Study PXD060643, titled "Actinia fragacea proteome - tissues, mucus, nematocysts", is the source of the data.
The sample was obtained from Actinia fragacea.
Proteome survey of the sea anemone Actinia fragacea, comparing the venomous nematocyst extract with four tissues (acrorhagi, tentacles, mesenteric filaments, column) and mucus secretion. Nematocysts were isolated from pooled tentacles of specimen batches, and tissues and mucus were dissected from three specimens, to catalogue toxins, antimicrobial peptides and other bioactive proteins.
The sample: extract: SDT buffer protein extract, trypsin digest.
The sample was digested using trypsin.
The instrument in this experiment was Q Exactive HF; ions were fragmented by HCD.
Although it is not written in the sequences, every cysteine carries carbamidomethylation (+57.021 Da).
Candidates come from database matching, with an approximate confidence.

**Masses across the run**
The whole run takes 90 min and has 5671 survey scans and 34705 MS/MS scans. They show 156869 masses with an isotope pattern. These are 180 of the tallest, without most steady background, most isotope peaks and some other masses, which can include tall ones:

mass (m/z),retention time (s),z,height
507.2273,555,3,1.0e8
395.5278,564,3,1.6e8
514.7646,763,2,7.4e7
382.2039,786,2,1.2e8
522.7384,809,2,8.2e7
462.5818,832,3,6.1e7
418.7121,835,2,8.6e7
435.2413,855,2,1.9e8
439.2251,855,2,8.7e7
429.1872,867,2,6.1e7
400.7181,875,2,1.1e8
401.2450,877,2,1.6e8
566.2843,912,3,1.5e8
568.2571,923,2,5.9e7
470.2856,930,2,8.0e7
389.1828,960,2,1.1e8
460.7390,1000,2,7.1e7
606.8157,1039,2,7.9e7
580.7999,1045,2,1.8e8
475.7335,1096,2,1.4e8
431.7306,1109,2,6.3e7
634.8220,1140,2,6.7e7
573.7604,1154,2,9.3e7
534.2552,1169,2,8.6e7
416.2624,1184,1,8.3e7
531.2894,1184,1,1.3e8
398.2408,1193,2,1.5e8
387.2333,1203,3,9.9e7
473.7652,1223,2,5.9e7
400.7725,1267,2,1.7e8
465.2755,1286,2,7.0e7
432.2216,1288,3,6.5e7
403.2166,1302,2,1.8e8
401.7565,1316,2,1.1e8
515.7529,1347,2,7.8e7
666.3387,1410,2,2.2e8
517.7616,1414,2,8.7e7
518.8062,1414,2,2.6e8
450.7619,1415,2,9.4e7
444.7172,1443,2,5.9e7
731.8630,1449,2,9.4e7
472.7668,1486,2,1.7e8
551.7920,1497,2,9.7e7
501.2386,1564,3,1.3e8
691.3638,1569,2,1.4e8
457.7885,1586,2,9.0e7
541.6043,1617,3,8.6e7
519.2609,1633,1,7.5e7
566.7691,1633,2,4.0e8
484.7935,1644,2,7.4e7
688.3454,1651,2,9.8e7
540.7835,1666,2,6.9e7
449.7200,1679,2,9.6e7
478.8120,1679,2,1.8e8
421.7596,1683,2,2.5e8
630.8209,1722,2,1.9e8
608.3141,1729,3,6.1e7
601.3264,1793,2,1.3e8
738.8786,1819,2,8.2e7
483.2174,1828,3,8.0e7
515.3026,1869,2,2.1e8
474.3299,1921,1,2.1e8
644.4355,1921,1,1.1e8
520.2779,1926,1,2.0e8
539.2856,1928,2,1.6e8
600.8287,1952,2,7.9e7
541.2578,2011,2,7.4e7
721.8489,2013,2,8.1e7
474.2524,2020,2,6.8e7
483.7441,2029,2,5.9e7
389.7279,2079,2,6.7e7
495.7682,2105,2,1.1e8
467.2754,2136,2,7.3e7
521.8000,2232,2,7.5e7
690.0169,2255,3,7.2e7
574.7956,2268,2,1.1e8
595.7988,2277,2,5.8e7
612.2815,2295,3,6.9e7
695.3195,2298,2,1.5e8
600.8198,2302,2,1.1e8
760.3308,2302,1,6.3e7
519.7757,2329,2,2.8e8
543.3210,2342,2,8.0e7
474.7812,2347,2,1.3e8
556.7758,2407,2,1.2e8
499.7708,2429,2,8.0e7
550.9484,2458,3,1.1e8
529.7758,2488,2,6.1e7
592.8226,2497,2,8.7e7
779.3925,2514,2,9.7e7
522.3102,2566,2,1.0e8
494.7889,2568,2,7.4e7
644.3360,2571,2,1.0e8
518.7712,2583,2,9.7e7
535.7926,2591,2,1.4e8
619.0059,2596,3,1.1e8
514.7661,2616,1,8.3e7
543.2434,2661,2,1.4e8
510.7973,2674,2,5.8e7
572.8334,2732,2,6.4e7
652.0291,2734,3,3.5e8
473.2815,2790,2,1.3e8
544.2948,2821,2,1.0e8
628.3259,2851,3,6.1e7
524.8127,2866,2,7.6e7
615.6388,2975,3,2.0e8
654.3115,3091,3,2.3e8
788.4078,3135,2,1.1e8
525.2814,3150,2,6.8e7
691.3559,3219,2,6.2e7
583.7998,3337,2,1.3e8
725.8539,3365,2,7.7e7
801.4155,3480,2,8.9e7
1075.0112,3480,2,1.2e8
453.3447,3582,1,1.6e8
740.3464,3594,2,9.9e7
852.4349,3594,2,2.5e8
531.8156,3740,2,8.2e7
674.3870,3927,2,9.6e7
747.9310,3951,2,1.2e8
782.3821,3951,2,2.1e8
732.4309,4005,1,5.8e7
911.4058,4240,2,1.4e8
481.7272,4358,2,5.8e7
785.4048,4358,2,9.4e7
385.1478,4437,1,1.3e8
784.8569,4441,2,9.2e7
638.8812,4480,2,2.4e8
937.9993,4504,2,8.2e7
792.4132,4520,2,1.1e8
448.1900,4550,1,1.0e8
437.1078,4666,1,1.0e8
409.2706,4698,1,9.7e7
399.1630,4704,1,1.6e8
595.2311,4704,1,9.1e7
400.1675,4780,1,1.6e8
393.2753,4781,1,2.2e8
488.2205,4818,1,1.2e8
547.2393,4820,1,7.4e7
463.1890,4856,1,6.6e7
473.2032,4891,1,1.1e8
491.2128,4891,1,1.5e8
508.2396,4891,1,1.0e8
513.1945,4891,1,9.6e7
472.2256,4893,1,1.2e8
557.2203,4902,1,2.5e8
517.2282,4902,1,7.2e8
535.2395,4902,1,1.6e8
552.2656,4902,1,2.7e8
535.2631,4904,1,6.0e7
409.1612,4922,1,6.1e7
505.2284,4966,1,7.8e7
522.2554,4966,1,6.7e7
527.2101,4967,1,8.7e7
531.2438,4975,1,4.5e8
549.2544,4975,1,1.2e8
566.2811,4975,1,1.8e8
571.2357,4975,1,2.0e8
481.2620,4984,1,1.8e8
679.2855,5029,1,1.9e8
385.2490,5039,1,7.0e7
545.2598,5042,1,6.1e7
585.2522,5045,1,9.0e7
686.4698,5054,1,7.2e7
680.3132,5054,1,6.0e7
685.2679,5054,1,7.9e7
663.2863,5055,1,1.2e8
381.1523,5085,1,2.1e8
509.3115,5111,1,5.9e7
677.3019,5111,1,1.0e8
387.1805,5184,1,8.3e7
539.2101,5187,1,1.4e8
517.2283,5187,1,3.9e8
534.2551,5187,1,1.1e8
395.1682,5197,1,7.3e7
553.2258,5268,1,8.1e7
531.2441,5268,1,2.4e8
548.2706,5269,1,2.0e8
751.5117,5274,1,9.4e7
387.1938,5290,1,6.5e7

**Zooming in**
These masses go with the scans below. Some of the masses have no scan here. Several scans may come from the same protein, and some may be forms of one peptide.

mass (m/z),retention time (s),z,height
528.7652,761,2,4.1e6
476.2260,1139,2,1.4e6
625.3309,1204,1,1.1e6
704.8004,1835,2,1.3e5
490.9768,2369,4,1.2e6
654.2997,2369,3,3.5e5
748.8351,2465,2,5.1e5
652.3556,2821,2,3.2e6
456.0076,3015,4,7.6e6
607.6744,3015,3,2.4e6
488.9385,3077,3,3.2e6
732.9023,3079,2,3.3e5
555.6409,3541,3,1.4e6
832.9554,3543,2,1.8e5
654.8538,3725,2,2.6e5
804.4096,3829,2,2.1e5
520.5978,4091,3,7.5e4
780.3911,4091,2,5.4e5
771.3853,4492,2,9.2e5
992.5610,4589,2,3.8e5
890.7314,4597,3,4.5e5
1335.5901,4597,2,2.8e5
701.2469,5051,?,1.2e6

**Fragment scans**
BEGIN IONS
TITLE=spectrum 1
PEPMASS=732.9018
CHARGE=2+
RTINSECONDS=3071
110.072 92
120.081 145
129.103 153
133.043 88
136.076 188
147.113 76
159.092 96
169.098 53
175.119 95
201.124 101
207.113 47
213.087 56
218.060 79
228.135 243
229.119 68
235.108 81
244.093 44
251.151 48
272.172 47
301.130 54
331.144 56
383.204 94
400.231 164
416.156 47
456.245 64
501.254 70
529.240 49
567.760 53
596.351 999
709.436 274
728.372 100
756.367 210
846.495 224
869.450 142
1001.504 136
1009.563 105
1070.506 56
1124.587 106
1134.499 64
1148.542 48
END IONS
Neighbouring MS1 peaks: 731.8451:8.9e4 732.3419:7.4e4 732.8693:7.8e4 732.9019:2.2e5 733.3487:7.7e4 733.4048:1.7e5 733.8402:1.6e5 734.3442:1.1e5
Plausible peptides: {"LNIDYHIPVPGAR": "secure, 99%"}
Marked peaks:
m/z 110.07: imm. H
m/z 136.08: imm. Y
m/z 175.12: y1
m/z 201.12: internal ID-28
m/z 228.14: b2
m/z 229.12: internal ID
m/z 251.15: internal HI
m/z 301.13: internal YH
m/z 383.20: y4-17
m/z 400.23: y4
m/z 416.16: internal DYH
m/z 456.25: b4
m/z 529.24: internal IDYH
m/z 596.35: y6
m/z 709.44: y7
m/z 728.37: a6
m/z 756.37: b6
m/z 846.50: y8
m/z 869.45: b7
m/z 1009.56: y9
m/z 1124.59: y10

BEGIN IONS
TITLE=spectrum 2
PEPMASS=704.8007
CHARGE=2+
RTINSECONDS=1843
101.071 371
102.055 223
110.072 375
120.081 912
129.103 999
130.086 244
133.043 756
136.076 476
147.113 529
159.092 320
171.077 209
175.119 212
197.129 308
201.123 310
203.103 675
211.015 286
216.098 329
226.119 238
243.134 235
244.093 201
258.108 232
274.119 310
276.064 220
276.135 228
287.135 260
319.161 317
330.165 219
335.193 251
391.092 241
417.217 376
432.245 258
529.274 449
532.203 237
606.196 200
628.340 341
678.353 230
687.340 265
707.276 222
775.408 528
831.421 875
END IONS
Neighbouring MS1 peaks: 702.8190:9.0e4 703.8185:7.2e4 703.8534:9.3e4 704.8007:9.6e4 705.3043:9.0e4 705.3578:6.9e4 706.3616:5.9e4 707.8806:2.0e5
Plausible peptides: {"CDDGWFVGHSTK": "secure, 99%"}
Marked peaks:
m/z 110.07: imm. H
m/z 120.08: imm. F
m/z 129.10: y1-18
m/z 130.09: y1-17
m/z 133.04: a1
m/z 147.11: y1
m/z 159.09: imm. W
m/z 276.06: b2
m/z 335.19: y3
m/z 391.09: b3
m/z 529.27: y5
m/z 628.34: y6
m/z 775.41: y7

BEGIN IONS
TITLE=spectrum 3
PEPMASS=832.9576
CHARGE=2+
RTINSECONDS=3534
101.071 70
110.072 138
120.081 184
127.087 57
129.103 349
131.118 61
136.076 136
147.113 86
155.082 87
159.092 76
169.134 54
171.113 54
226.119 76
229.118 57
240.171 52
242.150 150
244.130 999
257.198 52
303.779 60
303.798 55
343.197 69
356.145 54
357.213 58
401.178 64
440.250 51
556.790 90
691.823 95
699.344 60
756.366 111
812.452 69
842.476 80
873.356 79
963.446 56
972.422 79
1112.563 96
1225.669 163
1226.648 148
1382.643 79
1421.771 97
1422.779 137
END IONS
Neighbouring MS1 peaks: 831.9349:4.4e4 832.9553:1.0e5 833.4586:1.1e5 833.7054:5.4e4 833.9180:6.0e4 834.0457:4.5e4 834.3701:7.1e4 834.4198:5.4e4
Plausible peptides: {"LDKLNIDYHIPVPGA": "secure, 99%"}
Marked peaks:
m/z 110.07: imm. H
m/z 127.09: internal PG-28
m/z 136.08: imm. Y
m/z 155.08: internal PG
m/z 226.12: y3-18
m/z 229.12: b2
m/z 244.13: y3
m/z 343.20: y4
m/z 357.21: b3
m/z 440.25: y5
m/z 556.79: b9^2
m/z 812.45: b7
m/z 1112.56: b9
m/z 1421.77: b12
m/z 1422.78: b12+i

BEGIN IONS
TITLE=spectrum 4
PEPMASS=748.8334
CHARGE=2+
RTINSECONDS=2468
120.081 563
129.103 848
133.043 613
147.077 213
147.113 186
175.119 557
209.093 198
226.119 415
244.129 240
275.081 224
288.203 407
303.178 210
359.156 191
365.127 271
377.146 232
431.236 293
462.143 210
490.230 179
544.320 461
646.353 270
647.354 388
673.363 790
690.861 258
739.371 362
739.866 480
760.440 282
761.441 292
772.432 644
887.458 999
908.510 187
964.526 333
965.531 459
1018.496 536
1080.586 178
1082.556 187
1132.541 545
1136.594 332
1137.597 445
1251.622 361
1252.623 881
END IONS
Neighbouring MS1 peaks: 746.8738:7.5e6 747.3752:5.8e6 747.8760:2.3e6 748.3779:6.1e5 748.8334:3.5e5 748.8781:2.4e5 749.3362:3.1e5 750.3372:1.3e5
Plausible peptides: {"FGCNMDVELQQR": "secure, 99%"}
Marked peaks:
m/z 120.08: imm. F
m/z 133.04: imm. C(cam)
m/z 175.12: y1
m/z 303.18: y2
m/z 365.13: b3
m/z 431.24: y3
m/z 462.14: b4-17
m/z 544.32: y4
m/z 673.36: y5
m/z 772.43: y6
m/z 887.46: y7
m/z 1018.50: y8
m/z 1132.54: y9

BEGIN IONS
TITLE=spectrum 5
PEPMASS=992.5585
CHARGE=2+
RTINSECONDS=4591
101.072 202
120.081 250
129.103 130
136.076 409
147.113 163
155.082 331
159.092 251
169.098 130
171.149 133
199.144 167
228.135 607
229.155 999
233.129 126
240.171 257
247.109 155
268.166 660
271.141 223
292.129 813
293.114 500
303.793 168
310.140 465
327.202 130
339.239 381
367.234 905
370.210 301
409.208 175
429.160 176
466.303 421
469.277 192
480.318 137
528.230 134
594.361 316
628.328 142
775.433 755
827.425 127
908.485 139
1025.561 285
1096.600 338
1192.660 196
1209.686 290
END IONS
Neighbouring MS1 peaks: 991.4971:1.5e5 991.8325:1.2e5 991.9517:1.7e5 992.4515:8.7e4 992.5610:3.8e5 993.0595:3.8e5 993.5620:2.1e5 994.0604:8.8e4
Plausible peptides: {"VVNGVLETNVALPGLVVQY": "probable, 90%"}
Marked peaks:
m/z 101.07: imm. Q
m/z 136.08: imm. Y
m/z 171.15: a2
m/z 199.14: b2
m/z 268.17: internal LPG
m/z 271.14: internal VNG
m/z 292.13: y2-18
m/z 293.11: y2-17
m/z 310.14: y2
m/z 327.20: internal VVQ
m/z 367.23: internal PGLV
m/z 370.21: b4
m/z 409.21: y3
m/z 466.30: internal PGLVV
m/z 469.28: b5
m/z 594.36: internal PGLVVQ
m/z 775.43: y7
m/z 908.49: b9-18
m/z 1025.56: b10
m/z 1096.60: b11
m/z 1192.66: b12-17
m/z 1209.69: b12

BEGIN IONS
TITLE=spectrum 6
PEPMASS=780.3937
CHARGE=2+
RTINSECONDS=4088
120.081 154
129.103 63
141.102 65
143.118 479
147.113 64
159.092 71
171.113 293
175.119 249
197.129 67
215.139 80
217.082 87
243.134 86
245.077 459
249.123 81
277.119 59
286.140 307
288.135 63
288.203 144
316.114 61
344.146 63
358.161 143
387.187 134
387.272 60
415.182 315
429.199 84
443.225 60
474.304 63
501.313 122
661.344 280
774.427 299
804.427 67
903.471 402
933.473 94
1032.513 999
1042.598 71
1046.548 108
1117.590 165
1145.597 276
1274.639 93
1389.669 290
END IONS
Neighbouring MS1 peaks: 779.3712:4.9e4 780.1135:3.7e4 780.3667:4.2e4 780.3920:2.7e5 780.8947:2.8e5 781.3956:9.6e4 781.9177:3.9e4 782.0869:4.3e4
Plausible peptides: {"AVDEIEELCNVLR": "secure, 99%"}
Marked peaks:
m/z 143.12: a2
m/z 171.11: b2
m/z 175.12: y1
m/z 215.14: internal EI-28
m/z 217.08: internal DE-28
m/z 243.13: internal EI
m/z 245.08: internal DE
m/z 286.14: b3
m/z 288.20: y2
m/z 344.15: internal VDE
m/z 358.16: internal DEI
m/z 387.19: a4
m/z 387.27: y3
m/z 415.18: b4
m/z 501.31: y4
m/z 661.34: y5
m/z 774.43: y6
m/z 903.47: y7
m/z 1032.51: y8
m/z 1145.60: y9
m/z 1274.64: y10
m/z 1389.67: y11
Probable second peptide in the scan: ASANVAIECAEALLK, charge 2, m/z 780.41; its peaks: y1 147.11, b5 443.23, y7 804.43, y8 933.47, y9 1046.55, y10 1117.59

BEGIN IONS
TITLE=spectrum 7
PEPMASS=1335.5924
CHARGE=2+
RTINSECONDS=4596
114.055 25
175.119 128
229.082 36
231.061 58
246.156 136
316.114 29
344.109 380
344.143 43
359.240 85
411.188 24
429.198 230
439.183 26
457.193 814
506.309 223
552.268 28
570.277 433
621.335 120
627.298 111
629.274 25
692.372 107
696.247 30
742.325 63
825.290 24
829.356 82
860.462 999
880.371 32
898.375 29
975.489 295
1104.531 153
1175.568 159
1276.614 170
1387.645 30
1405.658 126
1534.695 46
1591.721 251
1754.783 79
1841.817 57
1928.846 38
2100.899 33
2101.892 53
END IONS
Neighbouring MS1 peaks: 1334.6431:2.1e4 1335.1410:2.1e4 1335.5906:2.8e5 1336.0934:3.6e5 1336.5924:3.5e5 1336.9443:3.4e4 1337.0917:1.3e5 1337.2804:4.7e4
Plausible peptides: {"[Acetyl]-ADDLLGDSSYGEETAEDPAADFLAR": "secure, 99%"}
Marked peaks:
m/z 114.06: b1
m/z 175.12: y1
m/z 229.08: b2
m/z 231.06: internal DD
m/z 246.16: y2
m/z 316.11: a3
m/z 344.11: b3
m/z 344.14: internal DDL
m/z 359.24: y3
m/z 429.20: a4
m/z 439.18: b4-18
m/z 457.19: b4
m/z 506.31: y4
m/z 552.27: b5-18
m/z 570.28: b5
m/z 621.34: y5
m/z 627.30: b6
m/z 692.37: y6
m/z 742.33: b7
m/z 829.36: b8
m/z 860.46: y8
m/z 898.38: b9-18
m/z 975.49: y9
m/z 1104.53: y10
m/z 1175.57: y11
m/z 1276.61: y12
m/z 1387.65: y13-18
m/z 1405.66: y13
m/z 1534.70: y14
m/z 1591.72: y15
m/z 1754.78: y16
m/z 1841.82: y17
m/z 1928.85: y18
m/z 2100.90: y20
m/z 2101.89: y20+i

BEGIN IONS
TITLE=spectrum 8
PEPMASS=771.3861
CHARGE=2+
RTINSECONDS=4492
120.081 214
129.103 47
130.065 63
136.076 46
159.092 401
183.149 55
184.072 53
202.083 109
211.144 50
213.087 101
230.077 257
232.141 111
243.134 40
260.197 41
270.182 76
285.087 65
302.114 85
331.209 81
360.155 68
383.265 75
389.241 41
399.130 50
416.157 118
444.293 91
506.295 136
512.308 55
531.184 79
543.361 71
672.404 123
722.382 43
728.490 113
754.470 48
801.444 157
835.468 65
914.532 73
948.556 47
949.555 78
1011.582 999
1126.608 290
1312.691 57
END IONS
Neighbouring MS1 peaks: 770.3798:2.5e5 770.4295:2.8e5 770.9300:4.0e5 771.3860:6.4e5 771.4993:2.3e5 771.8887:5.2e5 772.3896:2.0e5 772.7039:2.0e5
Plausible peptides: {"NDWDPLEEVIVGR": "secure, 99%"}
Marked peaks:
m/z 159.09: imm. W
m/z 183.15: internal PL-28
m/z 202.08: a2
m/z 211.14: internal PL
m/z 213.09: internal DP
m/z 230.08: b2
m/z 232.14: y2
m/z 243.13: internal LE
m/z 270.18: internal IVG
m/z 302.11: internal DW
m/z 331.21: y3
m/z 399.13: b3-17
m/z 416.16: b3
m/z 444.29: y4
m/z 506.30: y9^2
m/z 531.18: b4
m/z 543.36: y5
m/z 672.40: y6
m/z 801.44: y7
m/z 914.53: y8
m/z 1011.58: y9
m/z 1126.61: y10
m/z 1312.69: y11

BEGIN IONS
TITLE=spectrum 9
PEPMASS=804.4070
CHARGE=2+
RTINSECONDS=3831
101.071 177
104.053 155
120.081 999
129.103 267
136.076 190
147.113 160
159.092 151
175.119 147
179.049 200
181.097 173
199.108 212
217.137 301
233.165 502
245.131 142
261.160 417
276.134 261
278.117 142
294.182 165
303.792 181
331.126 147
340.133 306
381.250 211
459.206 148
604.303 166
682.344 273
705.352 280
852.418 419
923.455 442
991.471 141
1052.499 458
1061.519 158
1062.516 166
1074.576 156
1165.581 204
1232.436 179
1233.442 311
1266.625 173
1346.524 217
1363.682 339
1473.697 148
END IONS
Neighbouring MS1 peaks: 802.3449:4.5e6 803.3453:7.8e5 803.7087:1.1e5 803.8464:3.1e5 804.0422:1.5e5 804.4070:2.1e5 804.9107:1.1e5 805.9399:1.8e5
Plausible peptides: {"MLPTLEAFTAETQR": "secure, 99%"}
Marked peaks:
m/z 101.07: imm. Q
m/z 104.05: imm. M
m/z 120.08: imm. F
m/z 175.12: y1
m/z 181.10: internal PT-18
m/z 199.11: internal PT
m/z 217.14: a2
m/z 245.13: b2
m/z 604.30: y5
m/z 682.34: y12^2
m/z 705.35: y6
m/z 852.42: y7
m/z 923.46: y8
m/z 1052.50: y9
m/z 1165.58: y10
m/z 1266.63: y11
m/z 1363.68: y12

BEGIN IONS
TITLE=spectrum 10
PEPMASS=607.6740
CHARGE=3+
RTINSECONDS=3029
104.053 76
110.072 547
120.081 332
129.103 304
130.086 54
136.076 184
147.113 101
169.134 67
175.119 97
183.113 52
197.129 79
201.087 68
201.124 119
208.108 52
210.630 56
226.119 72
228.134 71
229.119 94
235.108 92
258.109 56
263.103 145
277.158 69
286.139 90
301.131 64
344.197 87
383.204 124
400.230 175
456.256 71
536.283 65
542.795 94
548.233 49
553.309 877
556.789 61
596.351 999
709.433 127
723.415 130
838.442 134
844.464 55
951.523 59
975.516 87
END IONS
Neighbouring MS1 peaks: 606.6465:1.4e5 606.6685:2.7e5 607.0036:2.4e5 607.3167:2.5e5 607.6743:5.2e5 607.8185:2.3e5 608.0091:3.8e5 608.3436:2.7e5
Against scan 3, the neutral mass is about 156.10 Da heavier. Shared peaks include scan 3's b2 and b9^2. Shifted by that mass: that scan's y3 to 400.23 (y4 here), y5 to 596.35 (y6 here).
Plausible peptides: {"LDKLNIDYHIPVPGAR": "probable, 90%"}
Marked peaks:
m/z 110.07: imm. H
m/z 136.08: imm. Y
m/z 169.13: internal PV-28
m/z 175.12: y1
m/z 197.13: internal PV
m/z 201.12: a2
m/z 226.12: internal PGA
m/z 228.13: internal LN
m/z 229.12: b2
m/z 301.13: internal YH
m/z 383.20: y4-17
m/z 400.23: y4
m/z 556.79: b9^2
m/z 596.35: y6
m/z 709.43: y7
m/z 975.52: b8

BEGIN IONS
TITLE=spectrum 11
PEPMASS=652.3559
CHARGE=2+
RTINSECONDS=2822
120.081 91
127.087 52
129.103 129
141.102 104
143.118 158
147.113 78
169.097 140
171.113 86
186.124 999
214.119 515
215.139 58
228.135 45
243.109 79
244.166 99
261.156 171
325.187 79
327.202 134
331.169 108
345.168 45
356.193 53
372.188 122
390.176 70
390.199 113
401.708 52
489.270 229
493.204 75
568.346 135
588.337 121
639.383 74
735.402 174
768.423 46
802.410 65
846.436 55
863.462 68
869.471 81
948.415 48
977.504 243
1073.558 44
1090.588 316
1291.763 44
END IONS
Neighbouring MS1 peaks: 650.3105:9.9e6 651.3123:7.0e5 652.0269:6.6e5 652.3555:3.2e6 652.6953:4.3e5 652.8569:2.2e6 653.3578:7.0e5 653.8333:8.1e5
Plausible peptides: {"NVLNQFVVENK": "secure, 99%"}
Marked peaks:
m/z 120.08: imm. F
m/z 129.10: y1-18
m/z 147.11: y1
m/z 186.12: a2
m/z 214.12: b2
m/z 228.14: internal LN
m/z 243.11: internal NQ
m/z 261.16: y2
m/z 327.20: b3
m/z 356.19: internal LNQ
m/z 372.19: y3-18
m/z 390.18: internal NQF
m/z 390.20: y3
m/z 489.27: y4
m/z 588.34: y5
m/z 735.40: y6
m/z 846.44: y7-17
m/z 863.46: y7
m/z 977.50: y8
m/z 1073.56: y9-17
m/z 1090.59: y9
Probable second peptide in the scan: VAPEEHPVLLTEAPLNPK, charge 3, m/z 652.03; its peaks: b2 171.11, y2 244.17, y5 568.35, y6 639.38, y7 768.42, y8 869.47, y12 1291.76

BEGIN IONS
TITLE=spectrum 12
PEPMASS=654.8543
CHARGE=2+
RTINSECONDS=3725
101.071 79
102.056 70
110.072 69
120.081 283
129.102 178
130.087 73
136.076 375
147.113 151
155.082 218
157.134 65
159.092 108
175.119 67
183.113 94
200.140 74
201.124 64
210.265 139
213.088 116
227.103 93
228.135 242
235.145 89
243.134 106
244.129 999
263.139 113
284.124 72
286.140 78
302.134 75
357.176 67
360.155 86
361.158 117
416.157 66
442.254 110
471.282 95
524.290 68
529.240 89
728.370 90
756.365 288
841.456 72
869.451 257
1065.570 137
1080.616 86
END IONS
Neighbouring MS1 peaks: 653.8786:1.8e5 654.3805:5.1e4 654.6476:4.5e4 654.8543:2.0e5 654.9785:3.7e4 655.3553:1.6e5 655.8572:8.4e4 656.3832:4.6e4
Compared with scan 1, this peptide measures about 156.10 Da lighter. Recurring here: that scan's b2, b6 and b7. Shifted by that mass: scan 1's y4 to 244.13 (y3 here).
Plausible peptides: {"LNIDYHIPVPGA": "favoured, 70%"}
Marked peaks:
m/z 110.07: imm. H
m/z 136.08: imm. Y
m/z 155.08: internal PG
m/z 200.14: a2
m/z 228.14: b2
m/z 244.13: y3
m/z 416.16: internal DYH
m/z 524.29: b9-18^2
m/z 529.24: internal IDYH
m/z 728.37: a6
m/z 756.37: b6
m/z 841.46: a7
m/z 869.45: b7
m/z 1065.57: b9

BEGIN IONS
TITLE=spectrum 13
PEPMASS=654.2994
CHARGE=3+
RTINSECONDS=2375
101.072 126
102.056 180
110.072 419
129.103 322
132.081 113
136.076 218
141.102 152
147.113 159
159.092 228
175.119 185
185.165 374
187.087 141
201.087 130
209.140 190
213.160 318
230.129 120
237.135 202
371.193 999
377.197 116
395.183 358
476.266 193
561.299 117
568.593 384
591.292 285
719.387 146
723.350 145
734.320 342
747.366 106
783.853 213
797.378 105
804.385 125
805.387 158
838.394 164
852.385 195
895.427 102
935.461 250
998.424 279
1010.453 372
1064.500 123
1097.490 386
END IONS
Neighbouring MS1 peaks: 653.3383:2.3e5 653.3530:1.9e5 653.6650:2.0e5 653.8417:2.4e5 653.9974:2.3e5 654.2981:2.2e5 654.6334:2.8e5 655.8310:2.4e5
Plausible peptides: {"AWHVGCWESEKDVAMR": "secure, 99%"}
Marked peaks:
m/z 102.06: imm. E
m/z 110.07: imm. H
m/z 159.09: imm. W
m/z 175.12: y1
m/z 230.13: a2
m/z 377.20: y3
m/z 395.18: b3
m/z 476.27: y4
m/z 568.59: y14^3
m/z 591.29: y5
m/z 719.39: y6
m/z 734.32: y12^2
m/z 783.85: y13^2
m/z 852.39: y14^2
m/z 935.46: y8
m/z 1064.50: y9

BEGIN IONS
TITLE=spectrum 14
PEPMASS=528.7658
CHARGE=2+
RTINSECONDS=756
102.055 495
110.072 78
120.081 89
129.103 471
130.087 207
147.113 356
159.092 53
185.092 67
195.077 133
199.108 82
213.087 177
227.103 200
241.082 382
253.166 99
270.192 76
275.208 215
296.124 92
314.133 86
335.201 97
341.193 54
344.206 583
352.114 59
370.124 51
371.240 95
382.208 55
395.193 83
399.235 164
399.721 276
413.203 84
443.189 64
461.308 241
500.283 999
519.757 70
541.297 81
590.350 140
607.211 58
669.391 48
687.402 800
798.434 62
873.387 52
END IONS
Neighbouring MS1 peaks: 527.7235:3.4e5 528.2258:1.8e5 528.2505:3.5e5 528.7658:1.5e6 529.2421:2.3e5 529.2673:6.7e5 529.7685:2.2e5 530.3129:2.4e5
Plausible peptides: {"[Gln->pyro-Glu]-QEEPESVKK": "secure, 99%"}
Marked peaks:
m/z 102.06: imm. E
m/z 129.10: y1-18
m/z 130.09: y1-17
m/z 147.11: y1
m/z 199.11: internal EP-28
m/z 213.09: a2
m/z 227.10: internal EP
m/z 241.08: b2
m/z 275.21: y2
m/z 296.12: internal PES-18
m/z 314.13: internal PES
m/z 335.20: y6-18^2
m/z 344.21: y6^2
m/z 352.11: b3-18
m/z 370.12: b3
m/z 399.72: y7-18^2
m/z 413.20: internal PESV
m/z 461.31: y4
m/z 519.76: prec-18^2
m/z 541.30: internal PESVK
m/z 590.35: y5
m/z 669.39: y6-18
m/z 687.40: y6
m/z 798.43: y7-18

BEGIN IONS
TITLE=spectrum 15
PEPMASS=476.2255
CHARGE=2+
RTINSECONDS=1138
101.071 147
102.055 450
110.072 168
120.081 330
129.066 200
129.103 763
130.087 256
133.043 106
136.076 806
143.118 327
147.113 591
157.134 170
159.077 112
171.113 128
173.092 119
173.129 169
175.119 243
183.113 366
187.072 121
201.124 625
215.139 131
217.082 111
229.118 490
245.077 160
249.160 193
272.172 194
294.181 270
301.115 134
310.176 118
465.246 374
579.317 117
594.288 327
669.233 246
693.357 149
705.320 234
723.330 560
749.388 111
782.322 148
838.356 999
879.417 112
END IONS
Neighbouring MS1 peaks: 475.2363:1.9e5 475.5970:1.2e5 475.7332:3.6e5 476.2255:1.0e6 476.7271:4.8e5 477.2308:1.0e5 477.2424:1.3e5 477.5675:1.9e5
Plausible peptides: {"LDEEGNFK": "secure, 99%"}
Marked peaks:
m/z 102.06: imm. E
m/z 120.08: imm. F
m/z 129.10: y1-18
m/z 130.09: y1-17
m/z 147.11: y1
m/z 159.08: internal EG-28
m/z 187.07: internal EG
m/z 201.12: a2
m/z 217.08: internal DE-28
m/z 229.12: b2
m/z 245.08: internal DE
m/z 294.18: y2
m/z 301.12: internal EGN
m/z 465.25: y4
m/z 594.29: y5
m/z 705.32: y6-18
m/z 723.33: y6
m/z 838.36: y7

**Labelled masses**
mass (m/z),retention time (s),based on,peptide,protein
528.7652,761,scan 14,[Gln->pyro-Glu]-QEEPESVKK,Clathrin light chain (A0A6P8HQW3)
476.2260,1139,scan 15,LDEEGNFK,Steroid 21-hydroxylase (A0A6P8IAL8)
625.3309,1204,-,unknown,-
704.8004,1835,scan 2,CDDGWFVGHSTK,Sorbin and SH3 domain-containing protein 1 homolog isoform X1 (A0A6P8IXZ5)
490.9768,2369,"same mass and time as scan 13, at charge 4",AWHVGCWESEKDVAMR,beta-N-acetylhexosaminidase (A0A6P8IF06)
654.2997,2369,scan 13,AWHVGCWESEKDVAMR,beta-N-acetylhexosaminidase (A0A6P8IF06)
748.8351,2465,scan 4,FGCNMDVELQQR,AP-1 complex subunit gamma (A0A6P8HHK9)
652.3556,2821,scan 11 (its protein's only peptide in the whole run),NVLNQFVVENK,Translocon-associated protein subunit beta (A0A6P8IZF9) (rests on one peptide)
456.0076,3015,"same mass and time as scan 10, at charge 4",LDKLNIDYHIPVPGAR,beta-N-acetylhexosaminidase (A0A6P8IF06)
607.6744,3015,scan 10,LDKLNIDYHIPVPGAR,beta-N-acetylhexosaminidase (A0A6P8IF06)
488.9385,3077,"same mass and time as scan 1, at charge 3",LNIDYHIPVPGAR,beta-N-acetylhexosaminidase (A0A6P8IF06)
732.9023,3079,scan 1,LNIDYHIPVPGAR,beta-N-acetylhexosaminidase (A0A6P8IF06)
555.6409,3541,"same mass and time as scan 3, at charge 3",LDKLNIDYHIPVPGA,beta-N-acetylhexosaminidase (A0A6P8IF06)
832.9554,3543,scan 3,LDKLNIDYHIPVPGA,beta-N-acetylhexosaminidase (A0A6P8IF06)
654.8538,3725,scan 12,LNIDYHIPVPGA (uncertain),"beta-N-acetylhexosaminidase (A0A6P8IF06), if the peptide is right"
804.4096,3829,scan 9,MLPTLEAFTAETQR,Steroid 21-hydroxylase (A0A6P8IAL8)
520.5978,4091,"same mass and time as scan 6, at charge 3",AVDEIEELCNVLR,Glycine amidinotransferase (A0A6P8IS16)
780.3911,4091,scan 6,AVDEIEELCNVLR,Glycine amidinotransferase (A0A6P8IS16)
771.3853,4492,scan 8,NDWDPLEEVIVGR,Glycine amidinotransferase (A0A6P8IS16)
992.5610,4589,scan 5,VVNGVLETNVALPGLVVQY,beta-N-acetylhexosaminidase (A0A6P8IF06)
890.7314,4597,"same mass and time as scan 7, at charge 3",[Acetyl]-ADDLLGDSSYGEETAEDPAADFLAR,Clathrin light chain (A0A6P8HQW3)
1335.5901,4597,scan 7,[Acetyl]-ADDLLGDSSYGEETAEDPAADFLAR,Clathrin light chain (A0A6P8HQW3)
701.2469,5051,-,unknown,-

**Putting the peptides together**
- Scans 1, 3, 5, 10 and 13: 5 peptides of beta-N-acetylhexosaminidase (LOC116300351, A0A6P8IF06, Actinia tenebrosa). These scans cover residues 750-765 and 788-822 of its 1791 residues. Scan 12 may belong here too.
- Scans 6 and 8: 2 peptides of Glycine amidinotransferase (LOC116304210, A0A6P8IS16, Actinia tenebrosa). These scans cover residues 65-77 and 118-130 of its 419 residues.
- Scans 7 and 14: 2 peptides of Clathrin light chain (LOC116291956, A0A6P8HQW3, Actinia tenebrosa). These scans cover residues 2-26 and 85-93 of its 201 residues.
- Scans 9 and 15: 2 peptides of Steroid 21-hydroxylase (LOC116300467, A0A6P8IAL8, Actinia tenebrosa). These scans cover residues 342-355 and 411-418 of its 489 residues.